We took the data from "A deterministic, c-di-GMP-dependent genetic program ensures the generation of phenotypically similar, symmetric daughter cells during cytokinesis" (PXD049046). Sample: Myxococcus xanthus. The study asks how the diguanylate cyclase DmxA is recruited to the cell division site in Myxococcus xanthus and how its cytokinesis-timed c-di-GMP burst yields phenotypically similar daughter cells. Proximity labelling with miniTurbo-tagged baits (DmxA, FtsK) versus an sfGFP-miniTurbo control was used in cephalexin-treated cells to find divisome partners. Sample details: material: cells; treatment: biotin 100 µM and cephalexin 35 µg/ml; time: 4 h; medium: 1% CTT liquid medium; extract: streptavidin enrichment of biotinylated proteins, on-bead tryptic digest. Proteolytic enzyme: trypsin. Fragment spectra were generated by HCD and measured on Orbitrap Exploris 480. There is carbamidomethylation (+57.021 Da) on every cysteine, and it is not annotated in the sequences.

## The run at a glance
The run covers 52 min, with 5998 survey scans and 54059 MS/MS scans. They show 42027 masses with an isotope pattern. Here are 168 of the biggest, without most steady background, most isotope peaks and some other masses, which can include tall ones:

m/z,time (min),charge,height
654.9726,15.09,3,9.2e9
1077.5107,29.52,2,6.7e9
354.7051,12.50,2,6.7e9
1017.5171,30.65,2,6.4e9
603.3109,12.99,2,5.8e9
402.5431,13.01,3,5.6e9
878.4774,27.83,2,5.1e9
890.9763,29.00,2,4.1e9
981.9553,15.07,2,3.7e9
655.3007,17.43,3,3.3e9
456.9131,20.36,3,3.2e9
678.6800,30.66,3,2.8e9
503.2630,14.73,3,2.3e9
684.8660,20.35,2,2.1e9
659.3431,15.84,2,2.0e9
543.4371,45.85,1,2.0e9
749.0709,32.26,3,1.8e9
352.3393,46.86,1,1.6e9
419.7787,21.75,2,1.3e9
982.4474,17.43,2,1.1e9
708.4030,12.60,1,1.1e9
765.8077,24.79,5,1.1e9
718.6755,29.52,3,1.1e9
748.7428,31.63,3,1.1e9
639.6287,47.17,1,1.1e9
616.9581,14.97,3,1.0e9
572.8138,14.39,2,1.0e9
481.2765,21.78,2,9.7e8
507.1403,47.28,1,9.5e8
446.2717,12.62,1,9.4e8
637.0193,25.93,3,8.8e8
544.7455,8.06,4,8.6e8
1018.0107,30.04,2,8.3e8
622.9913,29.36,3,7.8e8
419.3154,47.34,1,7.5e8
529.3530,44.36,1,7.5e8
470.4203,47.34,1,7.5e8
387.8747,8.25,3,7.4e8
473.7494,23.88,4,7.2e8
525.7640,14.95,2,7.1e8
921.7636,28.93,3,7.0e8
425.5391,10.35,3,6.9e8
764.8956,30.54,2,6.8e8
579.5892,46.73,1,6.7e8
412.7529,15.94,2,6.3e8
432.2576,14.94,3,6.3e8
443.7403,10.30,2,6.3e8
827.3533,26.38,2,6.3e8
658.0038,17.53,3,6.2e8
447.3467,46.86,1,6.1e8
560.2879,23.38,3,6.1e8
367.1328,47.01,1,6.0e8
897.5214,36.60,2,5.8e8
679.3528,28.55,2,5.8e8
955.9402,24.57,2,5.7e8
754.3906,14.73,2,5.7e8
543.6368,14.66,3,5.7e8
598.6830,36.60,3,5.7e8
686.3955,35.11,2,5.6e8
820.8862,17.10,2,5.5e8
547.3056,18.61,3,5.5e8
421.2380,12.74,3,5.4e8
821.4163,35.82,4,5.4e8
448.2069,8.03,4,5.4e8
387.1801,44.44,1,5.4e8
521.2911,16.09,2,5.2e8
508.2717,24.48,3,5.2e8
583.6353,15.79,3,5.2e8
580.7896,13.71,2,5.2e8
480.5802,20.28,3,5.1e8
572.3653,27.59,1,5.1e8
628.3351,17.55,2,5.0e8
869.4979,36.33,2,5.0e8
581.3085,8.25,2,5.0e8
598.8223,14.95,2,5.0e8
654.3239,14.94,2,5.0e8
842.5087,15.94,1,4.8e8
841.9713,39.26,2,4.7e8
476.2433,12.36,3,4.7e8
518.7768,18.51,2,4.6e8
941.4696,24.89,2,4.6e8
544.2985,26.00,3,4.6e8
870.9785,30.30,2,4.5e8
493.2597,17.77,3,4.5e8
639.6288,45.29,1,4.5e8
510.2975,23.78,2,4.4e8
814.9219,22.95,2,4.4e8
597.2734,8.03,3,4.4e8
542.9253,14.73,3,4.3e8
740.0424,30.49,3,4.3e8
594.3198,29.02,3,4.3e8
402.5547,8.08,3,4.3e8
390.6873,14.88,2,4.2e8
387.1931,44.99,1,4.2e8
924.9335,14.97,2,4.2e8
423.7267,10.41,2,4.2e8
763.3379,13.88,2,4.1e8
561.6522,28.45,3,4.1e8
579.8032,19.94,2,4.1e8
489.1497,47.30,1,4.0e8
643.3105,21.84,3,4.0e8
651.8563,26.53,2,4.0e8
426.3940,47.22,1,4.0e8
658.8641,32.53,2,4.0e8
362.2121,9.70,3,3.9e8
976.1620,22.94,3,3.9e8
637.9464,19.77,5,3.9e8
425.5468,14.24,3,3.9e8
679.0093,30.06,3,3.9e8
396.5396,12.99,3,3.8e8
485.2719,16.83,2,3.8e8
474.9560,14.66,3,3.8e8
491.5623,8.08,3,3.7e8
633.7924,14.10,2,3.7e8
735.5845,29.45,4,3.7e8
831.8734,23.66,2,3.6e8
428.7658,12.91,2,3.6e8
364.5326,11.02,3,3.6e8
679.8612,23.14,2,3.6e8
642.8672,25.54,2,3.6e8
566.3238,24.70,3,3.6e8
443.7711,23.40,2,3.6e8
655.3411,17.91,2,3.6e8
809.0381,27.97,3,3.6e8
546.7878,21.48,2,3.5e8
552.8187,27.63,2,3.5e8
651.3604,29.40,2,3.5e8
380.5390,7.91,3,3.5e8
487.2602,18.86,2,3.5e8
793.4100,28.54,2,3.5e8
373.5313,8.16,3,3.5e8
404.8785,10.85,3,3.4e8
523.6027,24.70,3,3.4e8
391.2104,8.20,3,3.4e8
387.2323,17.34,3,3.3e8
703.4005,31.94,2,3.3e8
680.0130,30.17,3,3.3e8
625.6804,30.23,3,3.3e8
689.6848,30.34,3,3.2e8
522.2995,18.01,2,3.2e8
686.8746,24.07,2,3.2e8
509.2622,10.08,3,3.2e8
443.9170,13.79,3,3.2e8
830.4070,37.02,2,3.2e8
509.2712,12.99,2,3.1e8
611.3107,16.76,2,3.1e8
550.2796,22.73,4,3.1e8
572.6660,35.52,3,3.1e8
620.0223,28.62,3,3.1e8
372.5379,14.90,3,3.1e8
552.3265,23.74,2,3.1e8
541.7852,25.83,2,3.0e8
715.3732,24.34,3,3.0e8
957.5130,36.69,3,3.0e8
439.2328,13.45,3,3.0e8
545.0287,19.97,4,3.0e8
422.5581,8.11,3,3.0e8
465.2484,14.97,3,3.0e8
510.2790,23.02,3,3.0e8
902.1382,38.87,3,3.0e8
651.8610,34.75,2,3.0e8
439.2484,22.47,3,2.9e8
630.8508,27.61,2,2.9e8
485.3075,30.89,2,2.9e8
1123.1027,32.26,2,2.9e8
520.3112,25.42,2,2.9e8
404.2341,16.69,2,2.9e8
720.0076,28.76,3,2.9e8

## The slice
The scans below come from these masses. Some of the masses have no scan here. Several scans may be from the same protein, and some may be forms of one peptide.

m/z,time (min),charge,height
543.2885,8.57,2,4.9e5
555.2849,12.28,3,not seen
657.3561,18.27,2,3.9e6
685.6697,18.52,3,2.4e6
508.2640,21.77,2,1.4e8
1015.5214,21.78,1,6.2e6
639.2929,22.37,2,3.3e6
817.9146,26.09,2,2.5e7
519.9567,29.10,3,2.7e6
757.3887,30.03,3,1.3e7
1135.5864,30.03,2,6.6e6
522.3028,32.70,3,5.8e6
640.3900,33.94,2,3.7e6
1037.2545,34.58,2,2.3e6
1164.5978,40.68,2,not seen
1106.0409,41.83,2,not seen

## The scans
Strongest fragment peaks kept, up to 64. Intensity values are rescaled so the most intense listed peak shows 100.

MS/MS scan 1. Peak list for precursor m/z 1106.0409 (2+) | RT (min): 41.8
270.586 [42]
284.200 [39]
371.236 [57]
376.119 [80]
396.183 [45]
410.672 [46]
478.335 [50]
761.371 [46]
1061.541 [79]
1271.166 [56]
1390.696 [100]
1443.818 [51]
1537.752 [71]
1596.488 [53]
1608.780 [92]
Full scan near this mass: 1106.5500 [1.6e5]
Proposed peptide: MDEIIAFSELGEFIDEPVR as its M+1 isotope - 0.90
Protein: O-antigen export system ATP-binding protein RfbB (rfbB, Q50863)
Annotation: y3+ at 371.24 | b3+ at 376.12 | y9+ at 1061.54 | y12+ at 1390.70 | y13+ at 1537.75 | y14+ at 1608.78

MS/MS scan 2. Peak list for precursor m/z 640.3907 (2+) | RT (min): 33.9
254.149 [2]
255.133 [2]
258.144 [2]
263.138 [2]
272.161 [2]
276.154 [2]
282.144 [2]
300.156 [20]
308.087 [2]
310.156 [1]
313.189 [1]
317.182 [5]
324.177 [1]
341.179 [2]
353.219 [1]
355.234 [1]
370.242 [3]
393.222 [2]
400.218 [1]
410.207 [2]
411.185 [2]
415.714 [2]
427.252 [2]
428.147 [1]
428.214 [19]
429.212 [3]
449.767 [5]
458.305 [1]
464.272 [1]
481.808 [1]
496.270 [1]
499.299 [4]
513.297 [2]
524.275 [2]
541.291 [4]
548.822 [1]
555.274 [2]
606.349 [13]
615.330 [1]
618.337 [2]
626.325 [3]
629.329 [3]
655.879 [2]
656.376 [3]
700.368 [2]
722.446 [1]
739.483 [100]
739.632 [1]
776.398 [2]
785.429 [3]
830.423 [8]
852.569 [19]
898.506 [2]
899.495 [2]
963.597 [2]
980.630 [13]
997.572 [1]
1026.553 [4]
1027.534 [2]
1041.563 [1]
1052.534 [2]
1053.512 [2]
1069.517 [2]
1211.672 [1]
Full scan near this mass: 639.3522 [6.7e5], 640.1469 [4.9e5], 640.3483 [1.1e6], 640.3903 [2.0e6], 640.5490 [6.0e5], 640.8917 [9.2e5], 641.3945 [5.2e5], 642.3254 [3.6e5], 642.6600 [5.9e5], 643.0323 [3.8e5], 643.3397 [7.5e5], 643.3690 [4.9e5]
Proposed peptide: DALQIPALAIVR - 0.90
Protein: Efflux transporter, HAE1 family, MFP subunit (MXAN_5031, Q1D2D7)
Annotation: a3+ at 272.16 | b3-H2O+ at 282.14 | b3+ at 300.16 | ALQ internal at 313.19 | PALA internal at 353.22 | LQI internal at 355.23 | y7++ at 370.24 | a4+ at 400.22 | b4-H2O+ at 410.21 | b4-NH3+ at 411.19 | b4+ at 428.21 | y4+ at 458.31 | b5-NH3+ at 524.28 | b5+ at 541.29 | y7-NH3+ at 722.45 | y7+ at 739.48 | y8+ at 852.57 | y9-NH3+ at 963.60 | y9+ at 980.63

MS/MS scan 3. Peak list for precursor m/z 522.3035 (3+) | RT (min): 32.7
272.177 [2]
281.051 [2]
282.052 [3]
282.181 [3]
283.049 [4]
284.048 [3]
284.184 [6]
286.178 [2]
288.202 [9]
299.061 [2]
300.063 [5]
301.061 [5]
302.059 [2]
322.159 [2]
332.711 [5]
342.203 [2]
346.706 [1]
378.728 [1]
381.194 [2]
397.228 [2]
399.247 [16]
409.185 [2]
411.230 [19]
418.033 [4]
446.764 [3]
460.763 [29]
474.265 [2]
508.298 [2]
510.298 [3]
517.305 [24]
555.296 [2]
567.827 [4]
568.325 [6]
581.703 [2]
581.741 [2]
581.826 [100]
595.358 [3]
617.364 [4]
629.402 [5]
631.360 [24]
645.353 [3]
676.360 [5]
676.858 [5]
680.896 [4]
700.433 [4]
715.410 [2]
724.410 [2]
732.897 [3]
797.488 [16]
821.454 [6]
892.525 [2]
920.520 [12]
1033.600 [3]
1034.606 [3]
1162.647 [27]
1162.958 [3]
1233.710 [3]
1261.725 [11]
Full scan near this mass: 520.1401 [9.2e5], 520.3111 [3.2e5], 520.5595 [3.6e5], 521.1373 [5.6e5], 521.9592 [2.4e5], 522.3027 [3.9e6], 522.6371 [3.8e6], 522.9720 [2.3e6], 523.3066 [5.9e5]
Proposed peptide: unidentified

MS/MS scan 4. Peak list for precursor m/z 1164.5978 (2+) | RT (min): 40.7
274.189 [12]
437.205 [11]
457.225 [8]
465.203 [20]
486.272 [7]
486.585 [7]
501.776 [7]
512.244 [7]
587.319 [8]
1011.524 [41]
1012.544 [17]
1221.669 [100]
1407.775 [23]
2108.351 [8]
Proposed peptide: no confident match

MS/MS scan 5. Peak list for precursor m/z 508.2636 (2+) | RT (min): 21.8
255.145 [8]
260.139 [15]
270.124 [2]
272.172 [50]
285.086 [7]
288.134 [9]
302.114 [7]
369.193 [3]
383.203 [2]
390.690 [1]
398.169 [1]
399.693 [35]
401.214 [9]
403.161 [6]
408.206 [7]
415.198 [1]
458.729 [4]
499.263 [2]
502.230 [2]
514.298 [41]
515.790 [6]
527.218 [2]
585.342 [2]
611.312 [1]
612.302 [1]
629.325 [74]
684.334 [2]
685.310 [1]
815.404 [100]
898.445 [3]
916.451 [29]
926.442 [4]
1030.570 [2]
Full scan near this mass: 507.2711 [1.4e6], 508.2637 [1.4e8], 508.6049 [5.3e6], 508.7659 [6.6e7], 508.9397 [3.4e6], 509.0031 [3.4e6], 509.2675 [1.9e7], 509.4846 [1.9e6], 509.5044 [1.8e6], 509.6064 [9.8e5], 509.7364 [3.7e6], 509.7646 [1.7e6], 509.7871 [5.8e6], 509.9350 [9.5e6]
Proposed peptide: VTWDLEPR - 0.99
Protein: Pyruvate dehydrogenase E1 component subunit alpha (pdhA, Q1D8Y8)
Annotation: y2-NH3+ at 255.15 | TW-CO internal at 260.14 | TW-H2O internal at 270.12 | y2+ at 272.17 | TW internal at 288.13 | WD internal at 302.11 | b3-H2O+ at 369.19 | y3-H2O+ at 383.20 | y6-NH3++ at 399.69 | y3+ at 401.21 | TWD internal at 403.16 | y6++ at 408.21 | WDL internal at 415.20 | y7++ at 458.73 | prec-H2O++ at 499.26 | b4+ at 502.23 | y4+ at 514.30 | y5-H2O+ at 611.31 | y5-NH3+ at 612.30 | y5+ at 629.33 | y6+ at 815.40 | y7-H2O+ at 898.45 | y7+ at 916.45

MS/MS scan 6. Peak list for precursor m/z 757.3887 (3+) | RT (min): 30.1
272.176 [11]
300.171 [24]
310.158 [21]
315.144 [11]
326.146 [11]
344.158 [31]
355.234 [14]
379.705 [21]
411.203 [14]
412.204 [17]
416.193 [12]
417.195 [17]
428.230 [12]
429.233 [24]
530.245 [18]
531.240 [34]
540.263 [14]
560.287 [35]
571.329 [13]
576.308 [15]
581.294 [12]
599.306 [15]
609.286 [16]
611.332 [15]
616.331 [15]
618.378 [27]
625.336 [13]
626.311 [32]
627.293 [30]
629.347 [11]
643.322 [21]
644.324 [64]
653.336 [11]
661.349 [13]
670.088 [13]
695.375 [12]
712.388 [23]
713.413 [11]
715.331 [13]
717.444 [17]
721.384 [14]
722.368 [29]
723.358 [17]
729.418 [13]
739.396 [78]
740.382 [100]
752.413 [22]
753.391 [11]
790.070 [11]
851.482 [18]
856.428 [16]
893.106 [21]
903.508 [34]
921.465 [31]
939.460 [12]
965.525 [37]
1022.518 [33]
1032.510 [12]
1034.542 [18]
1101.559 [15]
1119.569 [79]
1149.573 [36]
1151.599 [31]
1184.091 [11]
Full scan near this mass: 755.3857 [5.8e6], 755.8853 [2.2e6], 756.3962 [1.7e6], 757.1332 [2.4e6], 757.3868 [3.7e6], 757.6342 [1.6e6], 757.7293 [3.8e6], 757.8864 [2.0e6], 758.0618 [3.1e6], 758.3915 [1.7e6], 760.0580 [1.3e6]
Proposed peptide: VLGQK(+226.08)VNWPTYPSGQELK - 0.35; else none of these - 0.65
Protein: Pyruvate dehydrogenase E1 component subunit alpha (pdhA, Q1D8Y8), if the peptide is right
Annotation: y7++ at 379.71 | GQK(+226.08) internal at 540.26 | y10++ at 560.29 | b8++ at 576.31 | y6-NH3+ at 644.32 | y11++ at 653.34 | y6+ at 661.35 | y7-H2O+ at 740.38 | b5+ at 752.41 | b6+ at 851.48 | y8+ at 921.47 | b7+ at 965.53 | y9+ at 1022.52 | y10-H2O+ at 1101.56 | y10+ at 1119.57 | b8+ at 1151.60

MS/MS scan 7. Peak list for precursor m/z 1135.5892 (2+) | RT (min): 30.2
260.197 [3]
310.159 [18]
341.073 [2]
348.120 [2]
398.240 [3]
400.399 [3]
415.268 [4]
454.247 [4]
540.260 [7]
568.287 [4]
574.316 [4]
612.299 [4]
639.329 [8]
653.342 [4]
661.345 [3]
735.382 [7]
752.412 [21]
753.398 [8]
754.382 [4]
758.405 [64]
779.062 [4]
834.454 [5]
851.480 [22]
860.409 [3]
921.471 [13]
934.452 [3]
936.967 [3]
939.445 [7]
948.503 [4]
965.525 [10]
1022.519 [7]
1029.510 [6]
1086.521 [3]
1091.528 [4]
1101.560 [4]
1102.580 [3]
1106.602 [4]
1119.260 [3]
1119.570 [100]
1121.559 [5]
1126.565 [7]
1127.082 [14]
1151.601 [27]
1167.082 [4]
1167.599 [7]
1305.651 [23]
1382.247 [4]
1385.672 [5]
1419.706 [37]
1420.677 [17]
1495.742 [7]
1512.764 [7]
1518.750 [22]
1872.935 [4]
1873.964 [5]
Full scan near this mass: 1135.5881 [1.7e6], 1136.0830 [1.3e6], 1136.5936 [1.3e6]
Proposed peptide: VLGQK(+226.08)VNWPTYPSGQELK - 0.90
Protein: Pyruvate dehydrogenase E1 component subunit alpha (pdhA, Q1D8Y8)
Annotation: y2+ at 260.20 | b4+ at 398.24 | K(+226.08)V internal at 454.25 | GQK(+226.08) internal at 540.26 | y5+ at 574.32 | PSGQEL internal at 612.30 | GQK(+226.08)V internal at 639.33 | LGQK(+226.08) internal at 653.34 | y6+ at 661.35 | b5-NH3+ at 735.38 | b5+ at 752.41 | y7+ at 758.41 | b6-NH3+ at 834.45 | b6+ at 851.48 | y8+ at 921.47 | y14++ at 936.97 | b7-NH3+ at 948.50 | b7+ at 965.53 | y9+ at 1022.52 | y16++ at 1029.51 | y10-H2O+ at 1101.56 | y10+ at 1119.57 | prec-NH3++ at 1127.08 | b8+ at 1151.60 | y11+ at 1305.65 | y12+ at 1419.71 | b11-NH3+ at 1495.74 | b11+ at 1512.76 | y13+ at 1518.75 | y14+ at 1872.94

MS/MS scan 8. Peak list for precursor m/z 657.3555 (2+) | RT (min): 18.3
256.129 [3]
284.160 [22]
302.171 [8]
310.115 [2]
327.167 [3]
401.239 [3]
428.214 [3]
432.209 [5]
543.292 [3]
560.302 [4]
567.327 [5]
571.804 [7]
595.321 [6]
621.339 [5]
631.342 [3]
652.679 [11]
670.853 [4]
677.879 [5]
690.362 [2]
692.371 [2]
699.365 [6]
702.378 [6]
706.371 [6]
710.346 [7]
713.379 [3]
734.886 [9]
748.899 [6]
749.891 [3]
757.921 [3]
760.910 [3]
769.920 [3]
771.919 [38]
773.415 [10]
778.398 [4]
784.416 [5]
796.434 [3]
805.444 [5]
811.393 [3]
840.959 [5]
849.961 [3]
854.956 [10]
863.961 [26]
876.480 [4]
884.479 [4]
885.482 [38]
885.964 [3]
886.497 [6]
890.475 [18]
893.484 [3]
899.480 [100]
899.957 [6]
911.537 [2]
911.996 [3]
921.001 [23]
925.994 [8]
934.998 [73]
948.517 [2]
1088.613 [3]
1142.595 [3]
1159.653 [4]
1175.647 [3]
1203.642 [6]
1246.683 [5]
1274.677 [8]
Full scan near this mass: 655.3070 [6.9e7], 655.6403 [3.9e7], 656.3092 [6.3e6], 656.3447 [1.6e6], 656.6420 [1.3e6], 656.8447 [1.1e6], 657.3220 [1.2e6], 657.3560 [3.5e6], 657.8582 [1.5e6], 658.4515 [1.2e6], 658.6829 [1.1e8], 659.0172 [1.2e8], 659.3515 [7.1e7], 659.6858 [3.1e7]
Proposed peptide: VEAGAALIEVDAR - 0.90
Protein: a variant or close relative of Efflux transporter, HAE1 family, MFP subunit (MXAN_5031, Q1D2D7)
Annotation: b5+ at 428.21 | y11++ at 543.29 | y6+ at 702.38 | y8+ at 886.50

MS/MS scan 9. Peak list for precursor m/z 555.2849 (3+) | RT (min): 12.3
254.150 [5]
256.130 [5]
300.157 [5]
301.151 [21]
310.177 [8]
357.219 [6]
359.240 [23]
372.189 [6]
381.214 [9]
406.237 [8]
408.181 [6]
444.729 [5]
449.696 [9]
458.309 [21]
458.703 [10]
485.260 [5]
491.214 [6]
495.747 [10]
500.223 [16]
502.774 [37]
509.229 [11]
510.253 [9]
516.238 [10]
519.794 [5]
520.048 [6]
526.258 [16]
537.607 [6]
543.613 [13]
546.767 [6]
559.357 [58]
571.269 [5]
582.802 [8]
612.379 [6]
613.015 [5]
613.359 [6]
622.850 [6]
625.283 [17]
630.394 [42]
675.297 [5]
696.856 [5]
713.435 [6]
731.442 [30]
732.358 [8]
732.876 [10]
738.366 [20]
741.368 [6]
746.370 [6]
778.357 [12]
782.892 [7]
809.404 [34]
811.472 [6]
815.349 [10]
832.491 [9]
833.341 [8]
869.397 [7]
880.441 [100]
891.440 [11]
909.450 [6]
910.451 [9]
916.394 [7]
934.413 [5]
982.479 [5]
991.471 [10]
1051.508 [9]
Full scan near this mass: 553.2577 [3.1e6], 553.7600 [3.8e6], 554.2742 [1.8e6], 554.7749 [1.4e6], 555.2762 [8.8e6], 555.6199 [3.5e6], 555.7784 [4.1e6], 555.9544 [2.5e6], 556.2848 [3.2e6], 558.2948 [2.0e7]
Proposed peptide: unknown
Several fragments fit a peptide of similar m/z: TQAAIDEAYK, 2+, precursor 555.28. Ions: b3+ at 301.15 | y2+ at 310.18 | b4+ at 372.19 | y3+ at 381.21 | y4+ at 510.25 | y5+ at 625.28 | y6+ at 738.37 | y7+ at 809.40 | y8+ at 880.44

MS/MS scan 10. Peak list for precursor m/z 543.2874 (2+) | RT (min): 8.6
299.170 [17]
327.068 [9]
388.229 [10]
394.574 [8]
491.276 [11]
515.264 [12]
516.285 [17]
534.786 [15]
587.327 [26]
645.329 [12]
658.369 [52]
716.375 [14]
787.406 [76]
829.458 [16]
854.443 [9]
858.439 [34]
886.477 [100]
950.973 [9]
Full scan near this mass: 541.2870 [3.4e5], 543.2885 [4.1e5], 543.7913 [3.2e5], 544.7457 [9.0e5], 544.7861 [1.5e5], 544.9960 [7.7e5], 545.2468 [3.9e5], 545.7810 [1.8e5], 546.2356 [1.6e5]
Proposed peptide: AQVEAAQAAAR - 0.99
Protein: Efflux transporter, HAE1 family, MFP subunit (MXAN_5031, Q1D2D7)
Annotation: b3+ at 299.17 | y4+ at 388.23 | y5+ at 516.29 | y6+ at 587.33 | y7+ at 658.37 | y8+ at 787.41 | y9+ at 886.48

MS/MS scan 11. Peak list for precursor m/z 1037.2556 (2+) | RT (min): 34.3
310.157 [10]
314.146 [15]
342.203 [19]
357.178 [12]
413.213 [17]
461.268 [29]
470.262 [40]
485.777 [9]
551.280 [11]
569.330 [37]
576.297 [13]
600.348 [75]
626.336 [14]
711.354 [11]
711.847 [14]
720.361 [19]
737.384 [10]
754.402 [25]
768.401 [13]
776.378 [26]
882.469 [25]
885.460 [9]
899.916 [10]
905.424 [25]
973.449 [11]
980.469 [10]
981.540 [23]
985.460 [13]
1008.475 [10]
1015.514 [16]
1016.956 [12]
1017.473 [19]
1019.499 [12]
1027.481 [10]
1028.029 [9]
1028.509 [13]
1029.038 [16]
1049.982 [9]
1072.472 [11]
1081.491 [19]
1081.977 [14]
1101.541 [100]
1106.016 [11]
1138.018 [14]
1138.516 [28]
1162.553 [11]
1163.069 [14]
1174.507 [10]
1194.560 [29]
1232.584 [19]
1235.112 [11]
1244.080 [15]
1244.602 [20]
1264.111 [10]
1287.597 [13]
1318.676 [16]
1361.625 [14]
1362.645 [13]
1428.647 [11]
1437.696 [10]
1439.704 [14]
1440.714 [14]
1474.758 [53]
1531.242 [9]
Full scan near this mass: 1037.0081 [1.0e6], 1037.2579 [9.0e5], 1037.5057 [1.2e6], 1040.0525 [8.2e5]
Proposed peptide: no reliable match

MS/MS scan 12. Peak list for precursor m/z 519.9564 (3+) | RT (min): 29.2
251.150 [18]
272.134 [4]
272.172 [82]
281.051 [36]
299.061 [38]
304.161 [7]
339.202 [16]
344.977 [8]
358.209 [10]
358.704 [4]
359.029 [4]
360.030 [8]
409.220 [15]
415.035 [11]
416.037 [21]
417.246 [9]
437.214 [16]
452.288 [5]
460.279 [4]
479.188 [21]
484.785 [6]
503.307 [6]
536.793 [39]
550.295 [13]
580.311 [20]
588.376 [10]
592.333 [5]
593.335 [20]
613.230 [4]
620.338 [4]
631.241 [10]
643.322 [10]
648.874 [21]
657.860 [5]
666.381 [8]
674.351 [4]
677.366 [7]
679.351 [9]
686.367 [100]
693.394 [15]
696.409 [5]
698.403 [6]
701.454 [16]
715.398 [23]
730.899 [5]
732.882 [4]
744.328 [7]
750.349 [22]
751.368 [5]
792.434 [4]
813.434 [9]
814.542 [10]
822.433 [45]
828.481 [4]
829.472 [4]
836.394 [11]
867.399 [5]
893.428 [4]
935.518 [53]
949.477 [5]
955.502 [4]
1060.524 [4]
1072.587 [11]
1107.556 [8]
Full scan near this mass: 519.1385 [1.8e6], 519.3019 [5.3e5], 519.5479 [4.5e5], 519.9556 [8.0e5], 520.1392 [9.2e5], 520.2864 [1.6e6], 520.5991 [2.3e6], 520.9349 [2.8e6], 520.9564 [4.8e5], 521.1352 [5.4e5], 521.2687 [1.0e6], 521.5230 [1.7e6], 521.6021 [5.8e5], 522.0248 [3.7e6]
Proposed peptide: PESMDAIILKDVVK - 0.90
Protein: O-antigen export system ATP-binding protein RfbB (rfbB, Q50863)
Annotation: y4+ at 460.28 | y5+ at 588.38 | b6-H2O+ at 613.23 | b6+ at 631.24 | y12-NH3++ at 657.86 | y12++ at 666.38 | y6+ at 701.45 | y13++ at 730.90 | b7+ at 744.33 | y7+ at 814.54
Likely also present: GMGELHLEIYIER, 3+, precursor 520.60. Ions: y2+ at 304.16 | y3+ at 417.25 | y4+ at 580.31 | y5+ at 693.39 | y6+ at 822.43 | y7+ at 935.52 | y8+ at 1072.59

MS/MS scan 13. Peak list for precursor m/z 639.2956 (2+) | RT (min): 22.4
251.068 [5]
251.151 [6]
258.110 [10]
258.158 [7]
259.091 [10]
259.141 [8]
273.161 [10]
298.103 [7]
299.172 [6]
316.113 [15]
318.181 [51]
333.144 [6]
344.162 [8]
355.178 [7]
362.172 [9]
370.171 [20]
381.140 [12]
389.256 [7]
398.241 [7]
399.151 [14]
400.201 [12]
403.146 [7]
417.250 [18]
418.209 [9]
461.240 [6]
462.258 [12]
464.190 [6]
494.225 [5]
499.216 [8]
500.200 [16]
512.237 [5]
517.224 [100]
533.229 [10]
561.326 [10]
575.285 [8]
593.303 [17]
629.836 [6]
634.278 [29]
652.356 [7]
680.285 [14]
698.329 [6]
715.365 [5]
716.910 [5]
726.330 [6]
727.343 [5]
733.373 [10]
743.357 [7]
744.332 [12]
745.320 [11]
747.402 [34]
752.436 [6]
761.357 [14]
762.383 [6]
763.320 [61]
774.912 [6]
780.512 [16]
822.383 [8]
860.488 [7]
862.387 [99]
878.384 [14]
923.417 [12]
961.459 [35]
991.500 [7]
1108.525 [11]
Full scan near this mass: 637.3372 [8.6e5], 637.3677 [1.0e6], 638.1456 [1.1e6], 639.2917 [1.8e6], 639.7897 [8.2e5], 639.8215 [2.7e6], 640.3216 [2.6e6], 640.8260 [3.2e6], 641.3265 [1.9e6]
Proposed peptide: VNWPTYPSGQE - 0.70; else none of these - 0.30
Protein: Pyruvate dehydrogenase E1 component subunit alpha (pdhA, Q1D8Y8), if the peptide is right
Annotation: y2-H2O+ at 258.11 | y2-NH3+ at 259.09 | y3-NH3+ at 316.11 | y3+ at 333.14 | PTY-H2O internal at 344.16 | PTY internal at 362.17 | PSGQ internal at 370.17 | b3+ at 400.20 | y4-NH3+ at 403.15 | y5-H2O+ at 499.22 | y5-NH3+ at 500.20 | y5+ at 517.22 | y6+ at 680.29 | b6-H2O+ at 743.36 | b6-NH3+ at 744.33 | b6+ at 761.36 | y7-H2O+ at 763.32 | y8+ at 878.38

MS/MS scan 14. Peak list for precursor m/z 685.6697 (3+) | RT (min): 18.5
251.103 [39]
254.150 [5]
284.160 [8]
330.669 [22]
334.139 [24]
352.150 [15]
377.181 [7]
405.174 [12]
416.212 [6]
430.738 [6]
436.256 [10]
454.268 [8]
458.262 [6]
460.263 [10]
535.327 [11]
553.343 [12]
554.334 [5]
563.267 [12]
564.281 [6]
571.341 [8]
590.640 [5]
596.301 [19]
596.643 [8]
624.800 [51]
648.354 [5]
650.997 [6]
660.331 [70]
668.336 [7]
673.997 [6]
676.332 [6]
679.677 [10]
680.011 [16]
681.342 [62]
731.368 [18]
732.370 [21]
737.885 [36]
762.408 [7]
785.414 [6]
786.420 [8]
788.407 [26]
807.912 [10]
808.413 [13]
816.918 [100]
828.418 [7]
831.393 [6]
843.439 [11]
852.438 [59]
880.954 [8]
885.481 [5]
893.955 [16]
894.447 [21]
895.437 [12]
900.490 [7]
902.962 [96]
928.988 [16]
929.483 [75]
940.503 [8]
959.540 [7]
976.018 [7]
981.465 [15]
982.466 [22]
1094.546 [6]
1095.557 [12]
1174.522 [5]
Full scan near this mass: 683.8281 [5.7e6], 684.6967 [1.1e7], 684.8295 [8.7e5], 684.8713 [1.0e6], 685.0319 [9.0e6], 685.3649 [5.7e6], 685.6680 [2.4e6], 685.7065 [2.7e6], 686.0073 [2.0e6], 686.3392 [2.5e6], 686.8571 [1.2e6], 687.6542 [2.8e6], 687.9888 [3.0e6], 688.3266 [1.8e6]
Proposed peptide: SYTAGTILGSGTVSNADRER - 0.90
Protein: 2-keto-4-pentenoate hydratase (BHS09_31905, A0AA46PZ35)
Annotation: b2+ at 251.10 | b3-H2O+ at 334.14 | b3+ at 352.15 | b4-H2O+ at 405.17 | y3+ at 460.26 | y12++ at 624.80 | b7-H2O+ at 676.33 | prec-H2O+++ at 679.68 | prec-H2O+++ isotope at 680.01 | y13++ at 681.34 | y14++ at 737.89 | y15++ at 788.41 | y16-H2O++ at 807.91 | y16-NH3++ at 808.41 | y16++ at 816.92 | y17-H2O++ at 843.44 | y17++ at 852.44 | y18-H2O++ at 893.96 | y18-NH3++ at 894.45 | y18++ at 902.96
Likely also present: VPPPKNEPVLSYAPGTTER, 3+, precursor 684.70. Ions: y6+ at 660.33 | y7+ at 731.37 | y9+ at 981.47 | y10+ at 1094.55

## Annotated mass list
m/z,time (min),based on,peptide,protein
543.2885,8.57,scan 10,AQVEAAQAAAR,"Efflux transporter, HAE1 family, MFP subunit (Q1D2D7)"
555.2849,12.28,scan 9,no label,-
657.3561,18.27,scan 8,VEAGAALIEVDAR,"a variant or close relative of Efflux transporter, HAE1 family, MFP subunit (Q1D2D7)"
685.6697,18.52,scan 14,SYTAGTILGSGTVSNADRER,2-keto-4-pentenoate hydratase (A0AA46PZ35)
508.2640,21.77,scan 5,VTWDLEPR,pdhA
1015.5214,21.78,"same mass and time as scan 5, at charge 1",VTWDLEPR,pdhA
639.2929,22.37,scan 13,VNWPTYPSGQE (uncertain),"pdhA, if the peptide is right"
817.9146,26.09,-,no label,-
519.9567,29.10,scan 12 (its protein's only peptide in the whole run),PESMDAIILKDVVK,rfbB (rests on one peptide)
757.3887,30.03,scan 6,VLGQK(+226.08)VNWPTYPSGQELK (only a guess),"pdhA, if the peptide is right"
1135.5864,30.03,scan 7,VLGQK(+226.08)VNWPTYPSGQELK,pdhA
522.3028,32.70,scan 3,no label,-
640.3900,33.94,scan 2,DALQIPALAIVR,"Efflux transporter, HAE1 family, MFP subunit (Q1D2D7)"
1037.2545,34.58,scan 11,no label,-
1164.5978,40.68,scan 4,no label,-
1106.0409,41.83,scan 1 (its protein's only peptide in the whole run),MDEIIAFSELGEFIDEPVR as its M+1 isotope,rfbB (rests on one peptide)

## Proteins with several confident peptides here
- Scans 1 and 12: 2 peptides of O-antigen export system ATP-binding protein RfbB (rfbB, Q50863). These scans cover residues 2-15 and 137-155 of its 437 residues.
- Scans 2, 8 and 10: 3 peptides of Efflux transporter, HAE1 family, MFP subunit (MXAN_5031, Q1D2D7) or of its close relatives.
- Scans 5 and 7: 2 peptides of Pyruvate dehydrogenase E1 component subunit alpha (pdhA, Q1D8Y8). These scans cover residues 350-375 of its 389 residues. Scans 6 and 13 may belong here too.